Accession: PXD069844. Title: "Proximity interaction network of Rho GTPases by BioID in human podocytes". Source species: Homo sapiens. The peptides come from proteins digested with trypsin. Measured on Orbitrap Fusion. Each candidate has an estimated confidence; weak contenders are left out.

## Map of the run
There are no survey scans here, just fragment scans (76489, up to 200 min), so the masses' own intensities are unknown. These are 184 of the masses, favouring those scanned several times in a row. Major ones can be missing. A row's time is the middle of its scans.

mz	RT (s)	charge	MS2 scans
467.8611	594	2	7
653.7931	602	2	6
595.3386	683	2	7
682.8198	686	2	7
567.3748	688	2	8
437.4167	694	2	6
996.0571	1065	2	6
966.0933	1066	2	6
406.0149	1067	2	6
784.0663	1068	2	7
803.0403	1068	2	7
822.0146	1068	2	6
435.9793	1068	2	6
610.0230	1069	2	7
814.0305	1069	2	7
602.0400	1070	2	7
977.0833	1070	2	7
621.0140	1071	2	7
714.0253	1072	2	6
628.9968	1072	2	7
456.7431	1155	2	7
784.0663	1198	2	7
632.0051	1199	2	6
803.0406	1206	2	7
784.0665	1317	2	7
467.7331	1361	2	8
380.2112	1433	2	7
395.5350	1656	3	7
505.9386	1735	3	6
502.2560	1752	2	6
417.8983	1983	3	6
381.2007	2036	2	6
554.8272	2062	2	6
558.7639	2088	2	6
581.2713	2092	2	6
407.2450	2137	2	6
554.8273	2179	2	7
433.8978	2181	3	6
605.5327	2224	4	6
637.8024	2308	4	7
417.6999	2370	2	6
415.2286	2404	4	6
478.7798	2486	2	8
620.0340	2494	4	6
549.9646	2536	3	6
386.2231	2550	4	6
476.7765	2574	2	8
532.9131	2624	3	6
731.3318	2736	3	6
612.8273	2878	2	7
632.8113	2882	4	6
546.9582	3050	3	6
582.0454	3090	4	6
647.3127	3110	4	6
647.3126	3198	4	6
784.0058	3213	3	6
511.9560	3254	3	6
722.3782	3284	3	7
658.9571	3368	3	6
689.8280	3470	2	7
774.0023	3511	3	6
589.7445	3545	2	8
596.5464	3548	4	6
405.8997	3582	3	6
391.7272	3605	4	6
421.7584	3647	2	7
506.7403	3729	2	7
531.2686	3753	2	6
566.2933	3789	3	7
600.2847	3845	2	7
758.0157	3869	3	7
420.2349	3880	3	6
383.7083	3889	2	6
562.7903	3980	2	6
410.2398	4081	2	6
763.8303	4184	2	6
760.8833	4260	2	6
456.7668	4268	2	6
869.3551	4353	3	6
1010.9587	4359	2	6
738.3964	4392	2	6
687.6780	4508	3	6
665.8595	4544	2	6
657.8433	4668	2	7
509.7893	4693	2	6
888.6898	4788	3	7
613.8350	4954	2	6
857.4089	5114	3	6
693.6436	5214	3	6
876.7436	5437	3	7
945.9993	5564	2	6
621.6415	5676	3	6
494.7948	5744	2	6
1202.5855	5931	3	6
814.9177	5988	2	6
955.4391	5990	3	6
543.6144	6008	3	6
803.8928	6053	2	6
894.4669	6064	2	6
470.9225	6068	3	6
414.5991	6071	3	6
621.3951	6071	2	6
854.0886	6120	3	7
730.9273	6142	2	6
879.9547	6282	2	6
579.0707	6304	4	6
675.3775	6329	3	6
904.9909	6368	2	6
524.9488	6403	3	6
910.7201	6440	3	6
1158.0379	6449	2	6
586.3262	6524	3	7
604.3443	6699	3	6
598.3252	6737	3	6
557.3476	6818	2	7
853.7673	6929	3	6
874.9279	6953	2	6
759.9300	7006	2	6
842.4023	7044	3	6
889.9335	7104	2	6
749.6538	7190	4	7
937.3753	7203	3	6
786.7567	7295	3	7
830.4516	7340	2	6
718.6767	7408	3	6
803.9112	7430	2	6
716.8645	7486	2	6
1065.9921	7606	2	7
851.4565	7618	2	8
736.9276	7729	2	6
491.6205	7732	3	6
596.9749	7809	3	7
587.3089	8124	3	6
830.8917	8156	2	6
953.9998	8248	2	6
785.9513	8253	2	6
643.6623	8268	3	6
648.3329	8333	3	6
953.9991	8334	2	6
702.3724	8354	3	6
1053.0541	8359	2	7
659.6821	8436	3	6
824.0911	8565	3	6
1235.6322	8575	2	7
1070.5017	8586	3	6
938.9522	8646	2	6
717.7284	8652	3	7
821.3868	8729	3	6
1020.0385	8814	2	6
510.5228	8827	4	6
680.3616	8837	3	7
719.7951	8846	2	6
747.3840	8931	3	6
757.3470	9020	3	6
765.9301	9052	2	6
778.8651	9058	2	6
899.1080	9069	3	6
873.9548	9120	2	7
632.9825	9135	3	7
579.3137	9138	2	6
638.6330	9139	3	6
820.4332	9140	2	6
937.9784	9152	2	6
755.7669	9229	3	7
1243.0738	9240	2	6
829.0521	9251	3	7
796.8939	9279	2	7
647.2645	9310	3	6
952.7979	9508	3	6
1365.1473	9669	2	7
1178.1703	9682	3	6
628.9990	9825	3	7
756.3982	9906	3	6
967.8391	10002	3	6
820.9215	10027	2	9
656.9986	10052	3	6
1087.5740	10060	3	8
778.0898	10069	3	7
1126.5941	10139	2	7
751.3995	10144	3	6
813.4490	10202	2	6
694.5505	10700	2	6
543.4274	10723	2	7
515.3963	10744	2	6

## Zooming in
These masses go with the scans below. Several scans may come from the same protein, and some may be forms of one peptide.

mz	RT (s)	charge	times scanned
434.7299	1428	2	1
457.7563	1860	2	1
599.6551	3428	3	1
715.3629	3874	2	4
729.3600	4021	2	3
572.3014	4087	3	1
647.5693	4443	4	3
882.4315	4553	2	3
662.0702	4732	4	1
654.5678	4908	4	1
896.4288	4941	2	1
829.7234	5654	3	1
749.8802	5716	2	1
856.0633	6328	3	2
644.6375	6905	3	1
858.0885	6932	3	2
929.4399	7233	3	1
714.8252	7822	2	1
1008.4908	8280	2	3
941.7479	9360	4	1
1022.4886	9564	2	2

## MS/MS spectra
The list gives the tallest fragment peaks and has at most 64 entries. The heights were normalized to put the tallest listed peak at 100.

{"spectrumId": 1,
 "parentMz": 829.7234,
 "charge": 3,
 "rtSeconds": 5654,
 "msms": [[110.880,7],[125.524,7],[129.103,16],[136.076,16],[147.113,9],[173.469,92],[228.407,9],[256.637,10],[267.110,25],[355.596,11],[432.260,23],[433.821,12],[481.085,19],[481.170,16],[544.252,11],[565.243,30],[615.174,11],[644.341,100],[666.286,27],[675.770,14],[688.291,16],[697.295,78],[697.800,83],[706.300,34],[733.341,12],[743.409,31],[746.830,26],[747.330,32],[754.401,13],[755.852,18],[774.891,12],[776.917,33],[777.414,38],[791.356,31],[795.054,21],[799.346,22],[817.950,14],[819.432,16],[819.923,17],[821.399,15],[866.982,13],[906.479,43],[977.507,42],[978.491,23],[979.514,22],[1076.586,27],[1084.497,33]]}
Peaks accounted for:
y4+	432.260
y6+	644.341
y7+	743.409
y8+	906.479
y9+	977.507
y10+	1076.586
b2+	267.110
b12++	706.300
b14++	791.356
b10-H2O++	565.243
b12-H2O++	697.295
b12-NH3++	697.800
b13-H2O++	746.830
b13-NH3++	747.330
imm(Y)	136.076
Proposed peptide: [Formyl]-THIQDNHDGTYTVAYVPDVTGR
Estimated probability: 25%
Lower-ranked matches: T[Formyl]HIQDNHDGTYTVAYVPDVTGR (10%)
Source protein: Filamin-A (FLNA, P21333), if the peptide is right

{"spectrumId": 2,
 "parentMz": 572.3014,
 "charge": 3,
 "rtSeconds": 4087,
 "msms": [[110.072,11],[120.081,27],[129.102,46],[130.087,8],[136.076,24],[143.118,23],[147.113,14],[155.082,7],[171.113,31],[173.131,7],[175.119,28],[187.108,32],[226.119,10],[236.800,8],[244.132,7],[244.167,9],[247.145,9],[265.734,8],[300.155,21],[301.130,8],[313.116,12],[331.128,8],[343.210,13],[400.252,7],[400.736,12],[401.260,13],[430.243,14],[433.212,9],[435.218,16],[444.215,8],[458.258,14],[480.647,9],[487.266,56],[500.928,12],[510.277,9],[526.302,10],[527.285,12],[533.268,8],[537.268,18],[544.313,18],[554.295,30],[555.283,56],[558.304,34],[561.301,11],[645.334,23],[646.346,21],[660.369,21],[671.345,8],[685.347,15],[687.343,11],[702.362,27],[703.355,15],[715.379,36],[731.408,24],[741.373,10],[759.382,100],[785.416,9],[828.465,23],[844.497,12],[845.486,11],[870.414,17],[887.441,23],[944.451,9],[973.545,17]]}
Peaks accounted for:
y1+	175.119
y3+	343.210
y4+	430.243
y5+	487.266
y5++	244.132
y6+	558.304
y7+	645.334
y8+	702.362
y9+	759.382
y10+	887.441
y10++	444.215
b5+	561.301
b7+	715.379
b8+	828.465
y9-H2O+	741.373
y10-NH3+	870.414
y10-H2O++	435.218
imm(F)	120.081
Proposed peptide: VK[Carboxymethyl]AFGPGLQGGSAGSPAR
Estimated probability: 70%
Source protein: Filamin-A (FLNA, P21333), if the peptide is right

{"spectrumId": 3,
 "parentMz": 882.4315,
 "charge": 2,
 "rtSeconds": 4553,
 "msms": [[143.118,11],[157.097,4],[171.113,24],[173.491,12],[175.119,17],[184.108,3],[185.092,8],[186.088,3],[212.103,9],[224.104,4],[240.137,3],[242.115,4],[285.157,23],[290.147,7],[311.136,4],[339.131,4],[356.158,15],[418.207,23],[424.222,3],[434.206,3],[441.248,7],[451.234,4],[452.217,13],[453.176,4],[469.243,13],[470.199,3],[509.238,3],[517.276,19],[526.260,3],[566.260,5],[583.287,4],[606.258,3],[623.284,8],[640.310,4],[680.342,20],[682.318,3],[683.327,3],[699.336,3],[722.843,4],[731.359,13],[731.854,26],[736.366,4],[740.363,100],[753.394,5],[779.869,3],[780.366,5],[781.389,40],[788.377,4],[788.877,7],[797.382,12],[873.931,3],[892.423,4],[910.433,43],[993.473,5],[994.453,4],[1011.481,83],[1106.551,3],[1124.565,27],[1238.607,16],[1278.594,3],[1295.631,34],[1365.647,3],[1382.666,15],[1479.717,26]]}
Peaks accounted for:
y1+	175.119
y2+	290.147
y3+	418.207
y4+	517.276
y5+	680.342
y6+	781.389
y7+	910.433
y8+	1011.481
y9+	1124.565
y10+	1238.607
y11+	1295.631
y12+	1382.666
y13+	1479.717
y13++	740.363
y14++	797.382
b2+	171.113
b3+	285.157
b5+	469.243
b6+	526.260
b7+	640.310
b8+	753.394
y7-H2O+	892.423
y8-H2O+	993.473
y8-NH3+	994.453
y9-H2O+	1106.551
y11-NH3+	1278.594
y12-NH3+	1365.647
y12-NH3++	683.327
y13-H2O++	731.359
y13-NH3++	731.854
y14-H2O++	788.377
y14-NH3++	788.877
b5-H2O+	451.234
b5-NH3+	452.217
b6-NH3+	509.238
b7-NH3+	623.284
b8-NH3+	736.366
a2+	143.118
a5+	441.248
parent-NH3++	873.931
int. PS-CO	157.097
int. NP-CO	184.108
int. PS	185.092
int. AN	186.088
int. NP	212.103
int. PSG-H2O	224.104
int. PSG	242.115
int. NPSG	356.158
Proposed peptide: VANPSGNLTETYVQDR
Estimated probability: 99%
Source protein: Filamin-A (FLNA, P21333)

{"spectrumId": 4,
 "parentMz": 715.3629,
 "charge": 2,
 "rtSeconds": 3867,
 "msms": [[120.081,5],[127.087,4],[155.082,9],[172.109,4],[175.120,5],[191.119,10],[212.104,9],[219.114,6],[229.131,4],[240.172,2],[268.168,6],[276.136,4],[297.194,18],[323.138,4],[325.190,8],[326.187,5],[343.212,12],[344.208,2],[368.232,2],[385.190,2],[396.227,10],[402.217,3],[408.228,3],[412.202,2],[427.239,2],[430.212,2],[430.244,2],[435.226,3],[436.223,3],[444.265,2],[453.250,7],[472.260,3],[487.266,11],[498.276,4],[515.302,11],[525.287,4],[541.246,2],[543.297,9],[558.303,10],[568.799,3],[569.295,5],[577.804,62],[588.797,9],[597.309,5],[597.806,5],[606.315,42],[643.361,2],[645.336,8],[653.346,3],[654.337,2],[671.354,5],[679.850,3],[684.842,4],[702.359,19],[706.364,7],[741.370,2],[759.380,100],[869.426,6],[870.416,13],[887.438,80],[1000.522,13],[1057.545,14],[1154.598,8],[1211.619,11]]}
Peaks accounted for:
y1+	175.120
y3+	343.212
y4+	430.244
y5+	487.266
y6+	558.303
y7+	645.336
y8+	702.359
y9+	759.380
y10+	887.438
y11+	1000.522
y12+	1057.545
y13+	1154.598
y13++	577.804
y14+	1211.619
y14++	606.315
y15++	679.850
b2+	219.114
b3+	276.136
b5+	430.212
b6+	543.297
b7+	671.354
y2-NH3+	229.131
y3-NH3+	326.187
y9-H2O+	741.370
y10-H2O+	869.426
y10-NH3+	870.416
y13-H2O++	568.799
y13-NH3++	569.295
y14-H2O++	597.309
y14-NH3++	597.806
b5-H2O+	412.202
b6-H2O+	525.287
b7-H2O+	653.346
a2+	191.119
a5+	402.217
a6+	515.302
a7+	643.361
parent-H2O++	706.364
int. GP-CO	127.087
int. GP	155.082
int. GPG	212.104
int. PGL	268.168
int. GPGL	325.190
int. PGLQ	396.227
int. PGLQG	453.250
imm(F)	120.081
Proposed peptide: AFGPGLQGGSAGSPAR
Estimated probability: 99%
Source protein: Filamin-A (FLNA, P21333)

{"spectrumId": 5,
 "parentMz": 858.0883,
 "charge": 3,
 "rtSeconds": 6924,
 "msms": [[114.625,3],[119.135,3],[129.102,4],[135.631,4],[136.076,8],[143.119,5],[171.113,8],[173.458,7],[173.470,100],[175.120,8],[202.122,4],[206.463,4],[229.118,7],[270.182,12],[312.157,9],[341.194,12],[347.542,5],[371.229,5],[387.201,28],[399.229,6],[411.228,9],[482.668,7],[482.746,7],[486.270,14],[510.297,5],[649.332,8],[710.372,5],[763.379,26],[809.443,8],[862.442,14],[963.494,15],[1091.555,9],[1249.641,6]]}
Peaks accounted for:
y1+	175.120
y3+	387.201
y4+	486.270
y5+	649.332
y6+	763.379
y7+	862.442
y8+	963.494
y9+	1091.555
b2+	171.113
b3+	270.182
b4+	399.229
b7+	710.372
b8+	809.443
a2+	143.119
a4+	371.229
int. VE	229.118
int. PVD	312.157
int. PVDV	411.228
int. PVDVV	510.297
imm(Y)	136.076
Proposed peptide: GLVEPVDVVDNADGTQTVNYVPS[Formyl]R
Estimated probability: 85%
Source protein: Filamin-A (FLNA, P21333)

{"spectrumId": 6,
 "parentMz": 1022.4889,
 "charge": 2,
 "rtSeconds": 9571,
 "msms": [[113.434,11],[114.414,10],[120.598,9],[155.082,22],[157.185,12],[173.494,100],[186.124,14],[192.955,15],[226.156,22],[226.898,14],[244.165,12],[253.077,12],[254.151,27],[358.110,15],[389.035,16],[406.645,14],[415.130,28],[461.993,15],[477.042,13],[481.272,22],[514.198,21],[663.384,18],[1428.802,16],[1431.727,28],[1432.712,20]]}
Peaks accounted for:
y5+	663.384
y13+	1431.727
b3+	358.110
b4+	415.130
b5+	514.198
int. PGV	254.151
Proposed peptide: [Formyl]-C[Carboxymethyl]APGVVGPAEADIDFDIIR
Estimated probability: 40%
Source protein: Filamin-A (FLNA, P21333), if the peptide is right

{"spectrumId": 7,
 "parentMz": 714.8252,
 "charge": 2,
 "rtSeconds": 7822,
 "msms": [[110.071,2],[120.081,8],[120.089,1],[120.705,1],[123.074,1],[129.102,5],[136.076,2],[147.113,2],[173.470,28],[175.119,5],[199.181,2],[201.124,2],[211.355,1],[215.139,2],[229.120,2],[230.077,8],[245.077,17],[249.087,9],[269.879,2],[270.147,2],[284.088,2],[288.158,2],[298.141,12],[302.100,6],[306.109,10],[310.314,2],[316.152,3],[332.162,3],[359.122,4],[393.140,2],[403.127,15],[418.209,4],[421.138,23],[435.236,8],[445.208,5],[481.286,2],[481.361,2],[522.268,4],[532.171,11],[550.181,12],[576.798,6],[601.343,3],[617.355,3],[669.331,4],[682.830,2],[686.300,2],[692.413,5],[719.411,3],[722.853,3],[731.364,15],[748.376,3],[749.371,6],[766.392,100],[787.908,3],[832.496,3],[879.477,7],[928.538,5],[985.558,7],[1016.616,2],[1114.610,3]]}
Peaks accounted for:
y1+	175.119
y3+	435.236
y4+	522.268
y5+	669.331
y6+	766.392
y7+	879.477
b2+	249.087
b3+	306.109
b4+	421.138
b5+	550.181
y3-NH3+	418.209
y6-H2O+	748.376
y6-NH3+	749.371
b4-H2O+	403.127
b5-H2O+	532.171
a4+	393.140
int. GGD	230.077
int. DE	245.077
int. GDE-H2O	284.088
int. GDE	302.100
int. PFS	332.162
int. GGDE	359.122
imm(F)	120.081
imm(Y)	136.076
Proposed peptide: [Formyl]-YGGDEIPFSPYR
Estimated probability: 90%
Source protein: Filamin-A (FLNA, P21333)

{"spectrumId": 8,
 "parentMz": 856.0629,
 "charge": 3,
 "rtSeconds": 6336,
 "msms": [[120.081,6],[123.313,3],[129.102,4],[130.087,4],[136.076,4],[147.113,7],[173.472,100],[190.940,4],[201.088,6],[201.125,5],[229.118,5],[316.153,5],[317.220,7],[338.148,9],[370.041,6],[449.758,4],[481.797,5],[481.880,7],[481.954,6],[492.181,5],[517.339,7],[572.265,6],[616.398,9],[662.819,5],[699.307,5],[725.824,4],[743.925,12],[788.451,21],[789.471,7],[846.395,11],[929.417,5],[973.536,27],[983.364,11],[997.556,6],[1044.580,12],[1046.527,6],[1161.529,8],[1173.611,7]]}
Peaks accounted for:
y1+	147.113
y3+	317.220
y5+	517.339
y6+	616.398
y8+	788.451
y10+	973.536
y11+	1044.580
y12+	1173.611
b3+	338.148
b6+	699.307
b7+	846.395
b10+	1161.529
y1-H2O+	129.102
y1-NH3+	130.087
y9-H2O++	449.758
b8-H2O+	929.417
b10-H2O++	572.265
int. AE	201.088
int. TV	201.125
int. TVD	316.153
imm(F)	120.081
imm(Y)	136.076
Proposed peptide: AHEPTYFTVDC[Carboxymethyl]AEAGQGDVSIGIK
Estimated probability: 99%
Source protein: Filamin-A (FLNA, P21333)

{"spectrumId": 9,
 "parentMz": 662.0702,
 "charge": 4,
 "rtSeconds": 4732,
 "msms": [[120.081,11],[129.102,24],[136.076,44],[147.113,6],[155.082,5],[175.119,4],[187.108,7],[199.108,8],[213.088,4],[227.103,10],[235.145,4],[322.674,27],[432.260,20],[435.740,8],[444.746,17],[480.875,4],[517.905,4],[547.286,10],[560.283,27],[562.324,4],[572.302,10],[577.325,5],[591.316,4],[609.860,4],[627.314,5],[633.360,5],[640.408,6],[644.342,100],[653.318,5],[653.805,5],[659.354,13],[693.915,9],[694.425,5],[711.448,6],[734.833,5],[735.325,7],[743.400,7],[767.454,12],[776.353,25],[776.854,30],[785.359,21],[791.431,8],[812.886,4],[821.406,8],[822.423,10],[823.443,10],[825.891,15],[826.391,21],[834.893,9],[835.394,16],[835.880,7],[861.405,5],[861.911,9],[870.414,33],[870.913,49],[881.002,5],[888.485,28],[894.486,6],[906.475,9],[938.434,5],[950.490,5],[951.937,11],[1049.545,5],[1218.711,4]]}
Peaks accounted for:
y1+	175.119
y4+	432.260
y5+	547.286
y6+	644.342
y6++	322.674
y7+	743.400
y8+	906.475
b12++	734.833
b13++	785.359
b14++	834.893
b15++	870.414
b16++	951.937
y6-NH3+	627.314
b13-H2O++	776.353
b13-NH3++	776.854
b14-H2O++	825.891
b14-NH3++	826.391
b15-H2O++	861.405
b15-NH3++	861.911
int. PD	213.088
imm(Y)	136.076
b14++ M+1	835.394
b15++ M+1	870.913
Proposed peptide: K[Carboxymethyl]THIQDNHDGTYTVAYVPDVTGR
Estimated probability: 30%
Source protein: Filamin-A (FLNA, P21333), if the peptide is right

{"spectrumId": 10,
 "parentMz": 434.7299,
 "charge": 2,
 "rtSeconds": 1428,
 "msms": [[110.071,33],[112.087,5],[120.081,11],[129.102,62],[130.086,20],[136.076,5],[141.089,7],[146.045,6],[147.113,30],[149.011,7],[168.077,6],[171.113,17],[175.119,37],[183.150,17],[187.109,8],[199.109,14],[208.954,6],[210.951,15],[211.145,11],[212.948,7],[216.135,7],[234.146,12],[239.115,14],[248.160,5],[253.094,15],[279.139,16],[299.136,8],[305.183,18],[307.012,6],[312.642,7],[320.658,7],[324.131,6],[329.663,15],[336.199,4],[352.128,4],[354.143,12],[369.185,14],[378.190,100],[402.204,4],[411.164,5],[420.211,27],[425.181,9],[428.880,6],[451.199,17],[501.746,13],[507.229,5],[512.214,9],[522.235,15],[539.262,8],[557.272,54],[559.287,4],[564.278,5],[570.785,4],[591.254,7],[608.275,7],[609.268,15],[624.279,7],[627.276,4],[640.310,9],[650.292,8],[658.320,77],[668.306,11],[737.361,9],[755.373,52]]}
Peaks accounted for:
y1+	147.113
y2+	234.146
y3+	305.183
y4+	420.211
y5+	557.272
y5++	279.139
y6+	658.320
y6++	329.663
y7+	755.373
y7++	378.190
b2+	211.145
b5+	564.278
y1-H2O+	129.102
y1-NH3+	130.086
y2-H2O+	216.135
y4-H2O+	402.204
y5-H2O+	539.262
y6-H2O+	640.310
y6-H2O++	320.658
y7-H2O+	737.361
y7-H2O++	369.185
a2+	183.150
int. PT-CO	171.113
int. PT	199.109
int. TH	239.115
int. HD	253.094
int. HDA	324.131
int. THD	354.143
int. HDAS	411.164
int. THDA	425.181
int. PTHD	451.199
int. PTHDA	522.235
int. PTHDAS	609.268
imm(H)	110.071
Proposed peptide: LPTHDASK
Estimated probability: 99%
Source protein: Filamin-A (FLNA, P21333)

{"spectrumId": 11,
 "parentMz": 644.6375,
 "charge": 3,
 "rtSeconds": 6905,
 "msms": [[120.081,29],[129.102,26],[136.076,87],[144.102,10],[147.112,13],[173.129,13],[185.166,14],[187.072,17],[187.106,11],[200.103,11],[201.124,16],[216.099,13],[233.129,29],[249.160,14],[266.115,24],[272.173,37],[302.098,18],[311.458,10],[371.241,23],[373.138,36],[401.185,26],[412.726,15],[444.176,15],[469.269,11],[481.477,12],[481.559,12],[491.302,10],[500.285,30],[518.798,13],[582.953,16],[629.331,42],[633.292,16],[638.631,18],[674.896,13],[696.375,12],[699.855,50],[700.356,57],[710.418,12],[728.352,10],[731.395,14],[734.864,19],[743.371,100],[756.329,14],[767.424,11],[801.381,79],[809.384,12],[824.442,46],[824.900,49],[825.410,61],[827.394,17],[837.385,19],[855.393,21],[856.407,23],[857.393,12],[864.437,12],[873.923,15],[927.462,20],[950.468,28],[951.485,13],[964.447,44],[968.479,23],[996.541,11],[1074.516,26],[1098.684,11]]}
Peaks accounted for: no assignments
Proposed peptide: none found

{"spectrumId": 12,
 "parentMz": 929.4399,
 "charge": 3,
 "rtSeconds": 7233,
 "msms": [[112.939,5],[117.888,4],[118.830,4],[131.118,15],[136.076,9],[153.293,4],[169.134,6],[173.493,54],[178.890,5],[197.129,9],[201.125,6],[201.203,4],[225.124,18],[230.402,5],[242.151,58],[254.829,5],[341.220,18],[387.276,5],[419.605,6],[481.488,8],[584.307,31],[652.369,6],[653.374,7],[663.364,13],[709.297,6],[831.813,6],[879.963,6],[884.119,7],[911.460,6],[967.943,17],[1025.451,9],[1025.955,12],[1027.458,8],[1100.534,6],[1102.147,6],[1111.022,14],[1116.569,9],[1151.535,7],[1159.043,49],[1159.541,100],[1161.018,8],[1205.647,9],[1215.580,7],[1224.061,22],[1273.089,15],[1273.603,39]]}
Peaks accounted for:
y6+	663.364
y18++	967.943
y19++	1025.451
y22++	1159.043
y24++	1273.089
b2+	242.151
b3+	341.220
b2-NH3+	225.124
imm(Y)	136.076
y19++ M+1	1025.955
y22++ M+1	1159.541
Proposed peptide: LQVEPAVDTSGVQC[Carboxymethyl]YGPGIEGQGVFR + a sodium ion in place of a proton (+21.982 Da) (site open)
Estimated probability: 40%
Source protein: Filamin-A (FLNA, P21333), if the peptide is right

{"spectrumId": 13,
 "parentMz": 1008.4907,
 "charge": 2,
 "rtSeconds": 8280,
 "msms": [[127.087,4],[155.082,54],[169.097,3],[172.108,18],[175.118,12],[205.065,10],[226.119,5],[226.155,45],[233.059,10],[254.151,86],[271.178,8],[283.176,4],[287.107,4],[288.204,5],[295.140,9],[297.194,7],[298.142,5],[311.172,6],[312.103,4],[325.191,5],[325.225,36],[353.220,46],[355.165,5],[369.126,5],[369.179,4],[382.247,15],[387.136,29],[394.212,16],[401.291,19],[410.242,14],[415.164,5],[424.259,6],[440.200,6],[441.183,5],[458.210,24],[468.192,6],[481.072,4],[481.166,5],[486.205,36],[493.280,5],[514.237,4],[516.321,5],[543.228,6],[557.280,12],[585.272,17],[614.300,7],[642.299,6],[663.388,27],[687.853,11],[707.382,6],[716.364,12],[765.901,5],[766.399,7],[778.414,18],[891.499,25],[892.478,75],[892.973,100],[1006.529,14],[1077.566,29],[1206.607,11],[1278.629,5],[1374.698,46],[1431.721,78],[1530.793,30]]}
Peaks accounted for:
y1+	175.118
y2+	288.204
y3+	401.291
y4+	516.321
y5+	663.388
y6+	778.414
y7+	891.499
y8+	1006.529
y9+	1077.566
y10+	1206.607
y12+	1374.698
y12++	687.853
y13+	1431.721
y13++	716.364
y14+	1530.793
y14++	765.901
y17++	892.478
b2+	233.059
b4+	387.136
b5+	486.205
b6+	585.272
b7+	642.299
y2-NH3+	271.178
b3-H2O+	312.103
b4-H2O+	369.126
b5-H2O+	468.192
a2+	205.065
a5+	458.210
a6+	557.280
a7+	614.300
int. PG-CO	127.087
int. PG	155.082
int. AP	169.097
int. APG	226.119
int. PGV	254.151
int. PAE	298.142
int. APGV	325.191
int. PGVV	353.220
int. GPAE	355.165
int. PAEA	369.179
int. PGVVG	410.242
y14++ M+1	766.399
y17++ M+1	892.973
Proposed peptide: C[Carboxymethyl]APGVVGPAEADIDFDIIR
Estimated probability: 99%
Source protein: Filamin-A (FLNA, P21333)

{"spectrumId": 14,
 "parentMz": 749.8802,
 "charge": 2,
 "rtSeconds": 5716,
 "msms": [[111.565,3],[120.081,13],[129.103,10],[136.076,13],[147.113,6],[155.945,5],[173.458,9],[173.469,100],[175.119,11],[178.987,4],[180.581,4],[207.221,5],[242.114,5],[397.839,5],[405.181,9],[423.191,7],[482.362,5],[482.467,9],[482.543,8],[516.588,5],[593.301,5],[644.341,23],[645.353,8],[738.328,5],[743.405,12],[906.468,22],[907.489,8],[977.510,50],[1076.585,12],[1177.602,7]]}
Peaks accounted for:
y1+	175.119
y6+	644.341
y7+	743.405
y8+	906.468
y9+	977.510
y10+	1076.585
y11+	1177.602
b4+	423.191
b6+	593.301
b4-H2O+	405.181
imm(Y)	136.076
Proposed peptide: GTYTVAYVPDVTGR
Estimated probability: 99%
Source protein: Filamin-A (FLNA, P21333)

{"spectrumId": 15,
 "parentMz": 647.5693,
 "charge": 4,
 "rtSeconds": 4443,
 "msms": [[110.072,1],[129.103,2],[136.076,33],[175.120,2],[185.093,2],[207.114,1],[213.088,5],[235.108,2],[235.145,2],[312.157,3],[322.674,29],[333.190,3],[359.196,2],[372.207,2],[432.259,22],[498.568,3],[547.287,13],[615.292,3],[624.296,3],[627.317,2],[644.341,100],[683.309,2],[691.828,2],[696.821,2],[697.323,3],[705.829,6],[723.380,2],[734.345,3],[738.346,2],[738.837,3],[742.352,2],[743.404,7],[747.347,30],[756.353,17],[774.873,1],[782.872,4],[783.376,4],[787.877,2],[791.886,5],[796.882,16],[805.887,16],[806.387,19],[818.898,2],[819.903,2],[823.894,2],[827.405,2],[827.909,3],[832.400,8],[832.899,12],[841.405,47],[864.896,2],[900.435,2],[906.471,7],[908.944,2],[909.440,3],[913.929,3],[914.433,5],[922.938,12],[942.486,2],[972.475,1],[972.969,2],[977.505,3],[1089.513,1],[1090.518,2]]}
Against scan 14, the neutral mass is about 1088.50 Da heavier. Shared peaks include scan 14's y1+, y6+, y7+, y8+ and y9+.
Peaks accounted for:
y1+	175.120
y3+	333.190
y4+	432.259
y5+	547.287
y6+	644.341
y6++	322.674
y7+	743.404
y7++	372.207
y8+	906.471
y9+	977.505
b6+	723.380
b9+	1089.513
b11++	624.296
b12++	705.829
b13++	756.353
b14++	805.887
b15++	841.405
b16++	922.938
b17++	972.475
y6-NH3+	627.317
b11-H2O++	615.292
b12-H2O++	696.821
b13-H2O++	747.347
b14-H2O++	796.882
b15-H2O++	832.400
b15-NH3++	832.899
b16-H2O++	913.929
int. PD-CO	185.093
int. AY-CO	207.114
int. PD	213.088
int. AY	235.108
int. VPD	312.157
imm(H)	110.072
imm(Y)	136.076
b14++ M+1	806.387
b16-H2O++ M+1	914.433
b17++ M+1	972.969
b9+ M+1	1090.518
Proposed peptide: KTHIQDNHDGTYTVAYVPDVTGR
Estimated probability: 99%
Source protein: Filamin-A (FLNA, P21333)

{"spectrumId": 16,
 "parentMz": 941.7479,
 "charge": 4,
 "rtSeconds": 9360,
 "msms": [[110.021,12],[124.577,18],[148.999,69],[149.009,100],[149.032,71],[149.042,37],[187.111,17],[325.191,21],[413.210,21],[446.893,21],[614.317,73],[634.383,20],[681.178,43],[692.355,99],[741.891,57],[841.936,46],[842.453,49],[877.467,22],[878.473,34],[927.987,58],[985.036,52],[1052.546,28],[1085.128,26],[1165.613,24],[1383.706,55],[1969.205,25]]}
Peaks accounted for:
y12+	1383.706
y12++	692.355
y13++	741.891
y16++	877.467
y17++	927.987
b7+	614.317
int. PIN	325.191
Proposed peptide: VGSAADIPINISETDLSLLTATVVPPSGREEPC[Carboxymethyl]LLK
Estimated probability: 60%
Source protein: Filamin-A (FLNA, P21333), if the peptide is right

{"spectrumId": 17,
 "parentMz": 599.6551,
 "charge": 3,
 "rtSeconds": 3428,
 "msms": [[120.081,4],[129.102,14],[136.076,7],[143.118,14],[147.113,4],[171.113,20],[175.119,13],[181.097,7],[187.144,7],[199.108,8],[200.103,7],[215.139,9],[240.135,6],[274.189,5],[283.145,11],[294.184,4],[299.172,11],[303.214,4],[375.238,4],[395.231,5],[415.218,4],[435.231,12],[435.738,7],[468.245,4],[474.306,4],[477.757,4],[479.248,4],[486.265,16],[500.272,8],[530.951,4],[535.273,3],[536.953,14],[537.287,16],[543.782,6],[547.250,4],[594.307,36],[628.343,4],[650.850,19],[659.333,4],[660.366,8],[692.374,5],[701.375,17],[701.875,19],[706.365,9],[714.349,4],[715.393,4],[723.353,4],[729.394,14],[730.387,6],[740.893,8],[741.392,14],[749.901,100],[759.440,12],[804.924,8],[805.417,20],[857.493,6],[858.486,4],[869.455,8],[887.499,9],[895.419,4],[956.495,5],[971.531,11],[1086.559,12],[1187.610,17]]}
Peaks accounted for:
y1+	175.119
y2+	274.189
y3+	375.238
y4+	474.306
y7+	729.394
y8+	857.493
y9+	971.531
y9++	486.265
y10+	1086.559
y10++	543.782
y11+	1187.610
y11++	594.307
y12++	650.850
y13++	701.375
y14++	749.901
y14+++	500.272
b2+	171.113
b3+	299.172
y9-NH3++	477.757
y10-NH3++	535.273
y13-H2O++	692.374
y14-H2O++	740.893
y14-NH3++	741.392
y15-H2O++	804.924
y15-NH3++	805.417
a2+	143.118
int. PT-H2O	181.097
int. TI-CO	187.144
int. PT	199.108
int. AQ	200.103
int. TI	215.139
y13++ M+1	701.875
Proposed peptide: VAQPTITDNKD[Dehydrated]GTVTVR
Estimated probability: 55%
Lower-ranked matches: VAQPTITDNKDGT[Dehydrated]VTVR (30%)
Source protein: Filamin-A (FLNA, P21333)

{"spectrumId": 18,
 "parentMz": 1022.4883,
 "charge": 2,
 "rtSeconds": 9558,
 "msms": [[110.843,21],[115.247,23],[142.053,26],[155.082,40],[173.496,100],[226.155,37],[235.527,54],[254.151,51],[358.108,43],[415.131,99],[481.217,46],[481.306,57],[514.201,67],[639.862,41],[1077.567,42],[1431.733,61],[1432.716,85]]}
Peaks accounted for:
y9+	1077.567
y13+	1431.733
b3+	358.108
b4+	415.131
b5+	514.201
int. PGV	254.151
Proposed peptide: [Formyl]-C[Carboxymethyl]APGVVGPAEADIDFDIIR
Estimated probability: 40%
Source protein: Filamin-A (FLNA, P21333), if the peptide is right

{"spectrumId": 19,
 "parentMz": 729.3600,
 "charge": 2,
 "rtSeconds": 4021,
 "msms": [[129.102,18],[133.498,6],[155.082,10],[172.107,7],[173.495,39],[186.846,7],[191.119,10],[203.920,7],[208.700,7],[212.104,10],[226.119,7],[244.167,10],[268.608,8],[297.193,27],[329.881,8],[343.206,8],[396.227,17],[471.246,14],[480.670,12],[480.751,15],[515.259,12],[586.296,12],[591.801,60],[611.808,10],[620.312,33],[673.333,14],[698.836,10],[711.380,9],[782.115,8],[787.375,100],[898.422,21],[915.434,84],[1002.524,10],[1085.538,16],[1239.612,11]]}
Against scan 4, this peptide measures about 27.99 Da heavier. The peaks in common include scan 4's y3+. Moved by the same mass: scan 4's y5+ to 515.259, y6+ to 586.296, y7+ to 673.333, y9+ to 787.375, y10+ to 915.434.
Peaks accounted for:
y3+	343.206
y5+	515.259
y6+	586.296
y7+	673.333
y9+	787.375
y10+	915.434
y12+	1085.538
y13++	591.801
y14+	1239.612
y14++	620.312
a2+	191.119
int. GP	155.082
int. GPG	212.104
int. PGLQ	396.227
Proposed peptide: AFGPGLQGGSAGS[Formyl]PAR
Estimated probability: 85%
Source protein: Filamin-A (FLNA, P21333)

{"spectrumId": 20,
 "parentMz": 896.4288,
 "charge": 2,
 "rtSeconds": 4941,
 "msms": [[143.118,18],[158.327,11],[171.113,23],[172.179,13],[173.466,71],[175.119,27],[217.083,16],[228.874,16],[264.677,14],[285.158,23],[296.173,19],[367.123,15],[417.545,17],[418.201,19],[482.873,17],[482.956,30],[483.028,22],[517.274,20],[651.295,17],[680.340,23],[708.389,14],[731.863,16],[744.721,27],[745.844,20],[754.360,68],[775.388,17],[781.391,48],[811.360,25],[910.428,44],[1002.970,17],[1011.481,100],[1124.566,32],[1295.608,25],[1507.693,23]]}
Compared with scan 3, this peptide measures about 27.99 Da heavier. The peaks in common include that scan's b3+, y1+, y3+, y4+, y5+, y7+, y9+ and y11+. Shifted by that mass, divided by the ion's charge: that scan's b8+ to 781.391, y13+ to 1507.693, y13++ to 754.360, y14++ to 811.360.
Peaks accounted for:
y1+	175.119
y3+	418.201
y4+	517.274
y5+	680.340
y7+	910.428
y9+	1124.566
y11+	1295.608
y13+	1507.693
y13++	754.360
y14++	811.360
b2+	171.113
b3+	285.158
b8+	781.391
b10+	1011.481
y13-NH3++	745.844
a2+	143.118
Proposed peptide: VANPS[Formyl]GNLTETYVQDR
Estimated probability: 85%
Source protein: Filamin-A (FLNA, P21333)

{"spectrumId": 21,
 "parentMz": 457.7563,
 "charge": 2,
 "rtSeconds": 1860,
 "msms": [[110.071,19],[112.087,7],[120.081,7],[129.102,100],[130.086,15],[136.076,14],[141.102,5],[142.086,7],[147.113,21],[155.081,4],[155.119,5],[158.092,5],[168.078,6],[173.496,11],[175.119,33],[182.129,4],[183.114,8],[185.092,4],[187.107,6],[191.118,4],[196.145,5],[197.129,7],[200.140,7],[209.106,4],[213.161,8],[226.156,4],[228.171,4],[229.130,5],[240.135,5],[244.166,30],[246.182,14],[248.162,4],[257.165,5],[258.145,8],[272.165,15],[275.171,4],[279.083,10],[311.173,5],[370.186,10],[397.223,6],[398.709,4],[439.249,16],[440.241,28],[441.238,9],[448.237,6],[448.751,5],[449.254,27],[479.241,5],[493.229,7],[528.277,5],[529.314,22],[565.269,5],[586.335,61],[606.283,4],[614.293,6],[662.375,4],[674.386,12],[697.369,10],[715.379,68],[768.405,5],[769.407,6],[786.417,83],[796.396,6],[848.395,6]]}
Peaks accounted for:
y1+	175.119
y5+	529.314
y6+	586.335
y7+	715.379
y8+	786.417
b2+	200.140
y1-NH3+	158.092
y7-H2O+	697.369
y8-H2O+	768.405
b2-H2O+	182.129
b2-NH3+	183.114
b3-H2O+	311.173
b4-NH3++	185.092
parent-H2O++	448.751
int. GLS-H2O	240.135
int. GLS	258.145
imm(R-NH3)	112.087
Proposed peptide: KAEGPGLSR
Estimated probability: 99%
Source protein: Filamin-A (FLNA, P21333)

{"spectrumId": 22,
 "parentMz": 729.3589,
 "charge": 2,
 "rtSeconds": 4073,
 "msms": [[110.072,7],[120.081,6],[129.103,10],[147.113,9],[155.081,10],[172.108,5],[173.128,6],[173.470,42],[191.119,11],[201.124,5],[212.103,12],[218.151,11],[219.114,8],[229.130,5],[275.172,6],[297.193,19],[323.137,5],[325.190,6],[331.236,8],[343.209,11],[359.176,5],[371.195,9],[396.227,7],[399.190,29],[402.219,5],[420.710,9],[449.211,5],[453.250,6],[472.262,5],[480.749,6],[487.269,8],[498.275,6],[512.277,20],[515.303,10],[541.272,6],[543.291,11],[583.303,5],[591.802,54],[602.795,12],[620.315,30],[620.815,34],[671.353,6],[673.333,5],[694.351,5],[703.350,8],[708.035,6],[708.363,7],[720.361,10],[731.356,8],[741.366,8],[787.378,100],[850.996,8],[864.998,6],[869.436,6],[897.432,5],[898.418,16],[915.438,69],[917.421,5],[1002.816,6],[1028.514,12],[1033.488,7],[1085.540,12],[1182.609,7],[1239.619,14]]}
Same precursor as scan 19. A modification may sit on another residue here, which would move the fragments between the two sites. Shared peaks include scan 19's y3+, y7+, y9+, y10+, y12+, y13++, y14+ and y14++.
Peaks accounted for:
y3+	343.209
y5+	487.269
y7+	673.333
y9+	787.378
y10+	915.438
y11+	1028.514
y12+	1085.540
y13+	1182.609
y13++	591.802
y14+	1239.619
y14++	620.315
b2+	219.114
b6+	543.291
b7+	671.353
y2-NH3+	229.130
y6-NH3+	541.272
y10-H2O+	897.432
y10-NH3+	898.418
y10-H2O++	449.211
a2+	191.119
a6+	515.303
parent-H2O++	720.361
int. GP	155.081
int. GPG	212.103
int. GPGL	325.190
int. FGPG	359.176
int. PGLQ	396.227
int. PGLQG	453.250
imm(F)	120.081
y14++ M+1	620.815
Proposed peptide: AFGPGLQGGS[Formyl]AGSPAR
Estimated probability: 80%
Lower-ranked matches: AFGPGLQGGSAGS[Formyl]PAR (5%)
Source protein: Filamin-A (FLNA, P21333)

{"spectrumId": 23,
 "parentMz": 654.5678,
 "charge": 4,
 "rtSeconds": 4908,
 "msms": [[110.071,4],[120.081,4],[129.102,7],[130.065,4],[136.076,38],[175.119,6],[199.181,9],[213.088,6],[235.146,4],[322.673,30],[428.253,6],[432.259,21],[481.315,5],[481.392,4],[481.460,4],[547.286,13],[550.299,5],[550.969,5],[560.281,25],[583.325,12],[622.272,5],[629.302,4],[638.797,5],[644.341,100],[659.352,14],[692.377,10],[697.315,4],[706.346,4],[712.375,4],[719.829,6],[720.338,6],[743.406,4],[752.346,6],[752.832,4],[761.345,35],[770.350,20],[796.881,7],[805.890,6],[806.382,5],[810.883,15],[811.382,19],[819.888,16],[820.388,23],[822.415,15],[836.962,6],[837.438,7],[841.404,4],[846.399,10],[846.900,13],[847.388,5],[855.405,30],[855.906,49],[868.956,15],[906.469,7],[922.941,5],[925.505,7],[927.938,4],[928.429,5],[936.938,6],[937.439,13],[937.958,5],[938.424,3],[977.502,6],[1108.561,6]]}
Peaks accounted for:
y1+	175.119
y4+	432.259
y5+	547.286
y6+	644.341
y6++	322.673
y7+	743.406
y8+	906.469
y9+	977.502
b7+	837.438
b12++	719.829
b13++	770.350
b14++	819.888
b15++	855.405
b16++	936.938
y17-H2O++	937.958
y17-NH3++	938.424
b6-NH3+	706.346
b7-NH3+	820.388
b13-H2O++	761.345
b14-H2O++	810.883
b14-NH3++	811.382
b15-H2O++	846.399
b15-NH3++	846.900
b16-H2O++	927.938
b16-NH3++	928.429
int. PD	213.088
imm(H)	110.071
imm(Y)	136.076
b15++ M+1	855.906
Proposed peptide: KTHIQDNHDGT[Formyl]YTVAYVPDVTGR
Estimated probability: 25%
Lower-ranked matches: KT[Formyl]HIQDNHDGTYTVAYVPDVTGR (5%)
Source protein: Filamin-A (FLNA, P21333), if the peptide is right

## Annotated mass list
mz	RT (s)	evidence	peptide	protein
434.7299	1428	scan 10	LPTHDASK	FLNA
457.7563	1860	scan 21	KAEGPGLSR	FLNA
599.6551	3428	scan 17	VAQPTITDNKD[Dehydrated]GTVTVR (site uncertain)	FLNA
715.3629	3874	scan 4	AFGPGLQGGSAGSPAR	FLNA
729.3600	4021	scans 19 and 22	AFGPGLQGGSAGS[Formyl]PAR	FLNA
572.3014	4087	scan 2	VK[Carboxymethyl]AFGPGLQGGSAGSPAR (uncertain)	FLNA, if the peptide is right
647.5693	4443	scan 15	KTHIQDNHDGTYTVAYVPDVTGR	FLNA
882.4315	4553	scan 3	VANPSGNLTETYVQDR	FLNA
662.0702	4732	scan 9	K[Carboxymethyl]THIQDNHDGTYTVAYVPDVTGR (only a guess)	FLNA, if the peptide is right
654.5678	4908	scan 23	KTHIQDNHDGT[Formyl]YTVAYVPDVTGR (only a guess)	FLNA, if the peptide is right
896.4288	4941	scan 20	VANPS[Formyl]GNLTETYVQDR	FLNA
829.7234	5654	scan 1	[Formyl]-THIQDNHDGTYTVAYVPDVTGR (only a guess)	FLNA, if the peptide is right
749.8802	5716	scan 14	GTYTVAYVPDVTGR	FLNA
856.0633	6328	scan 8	AHEPTYFTVDC[Carboxymethyl]AEAGQGDVSIGIK	FLNA
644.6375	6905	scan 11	unlabelled	-
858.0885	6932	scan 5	GLVEPVDVVDNADGTQTVNYVPS[Formyl]R	FLNA
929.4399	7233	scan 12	LQVEPAVDTSGVQC[Carboxymethyl]YGPGIEGQGVFR + a sodium ion in place of a proton (+21.982 Da) (site open) (only a guess)	FLNA, if the peptide is right
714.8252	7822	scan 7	[Formyl]-YGGDEIPFSPYR	FLNA
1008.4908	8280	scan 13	C[Carboxymethyl]APGVVGPAEADIDFDIIR	FLNA
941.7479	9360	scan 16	VGSAADIPINISETDLSLLTATVVPPSGREEPC[Carboxymethyl]LLK (uncertain)	FLNA, if the peptide is right
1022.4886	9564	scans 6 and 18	[Formyl]-C[Carboxymethyl]APGVVGPAEADIDFDIIR (only a guess)	FLNA, if the peptide is right

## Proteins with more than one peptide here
- Scans 3, 4, 5, 7, 8, 10, 13, 14, 15, 17, 19, 20, 21 and 22: 11 peptides of Filamin-A (FLNA, P21333). These scans cover residues 786-828, 876-884, 1072-1087, 1297-1312, 1492-1515, 1540-1547, 1593-1615, 1622-1633 and 1815-1831 of its 2647 residues. Scans 1, 2, 6, 9, 12, 16, 18 and 23 may belong here too.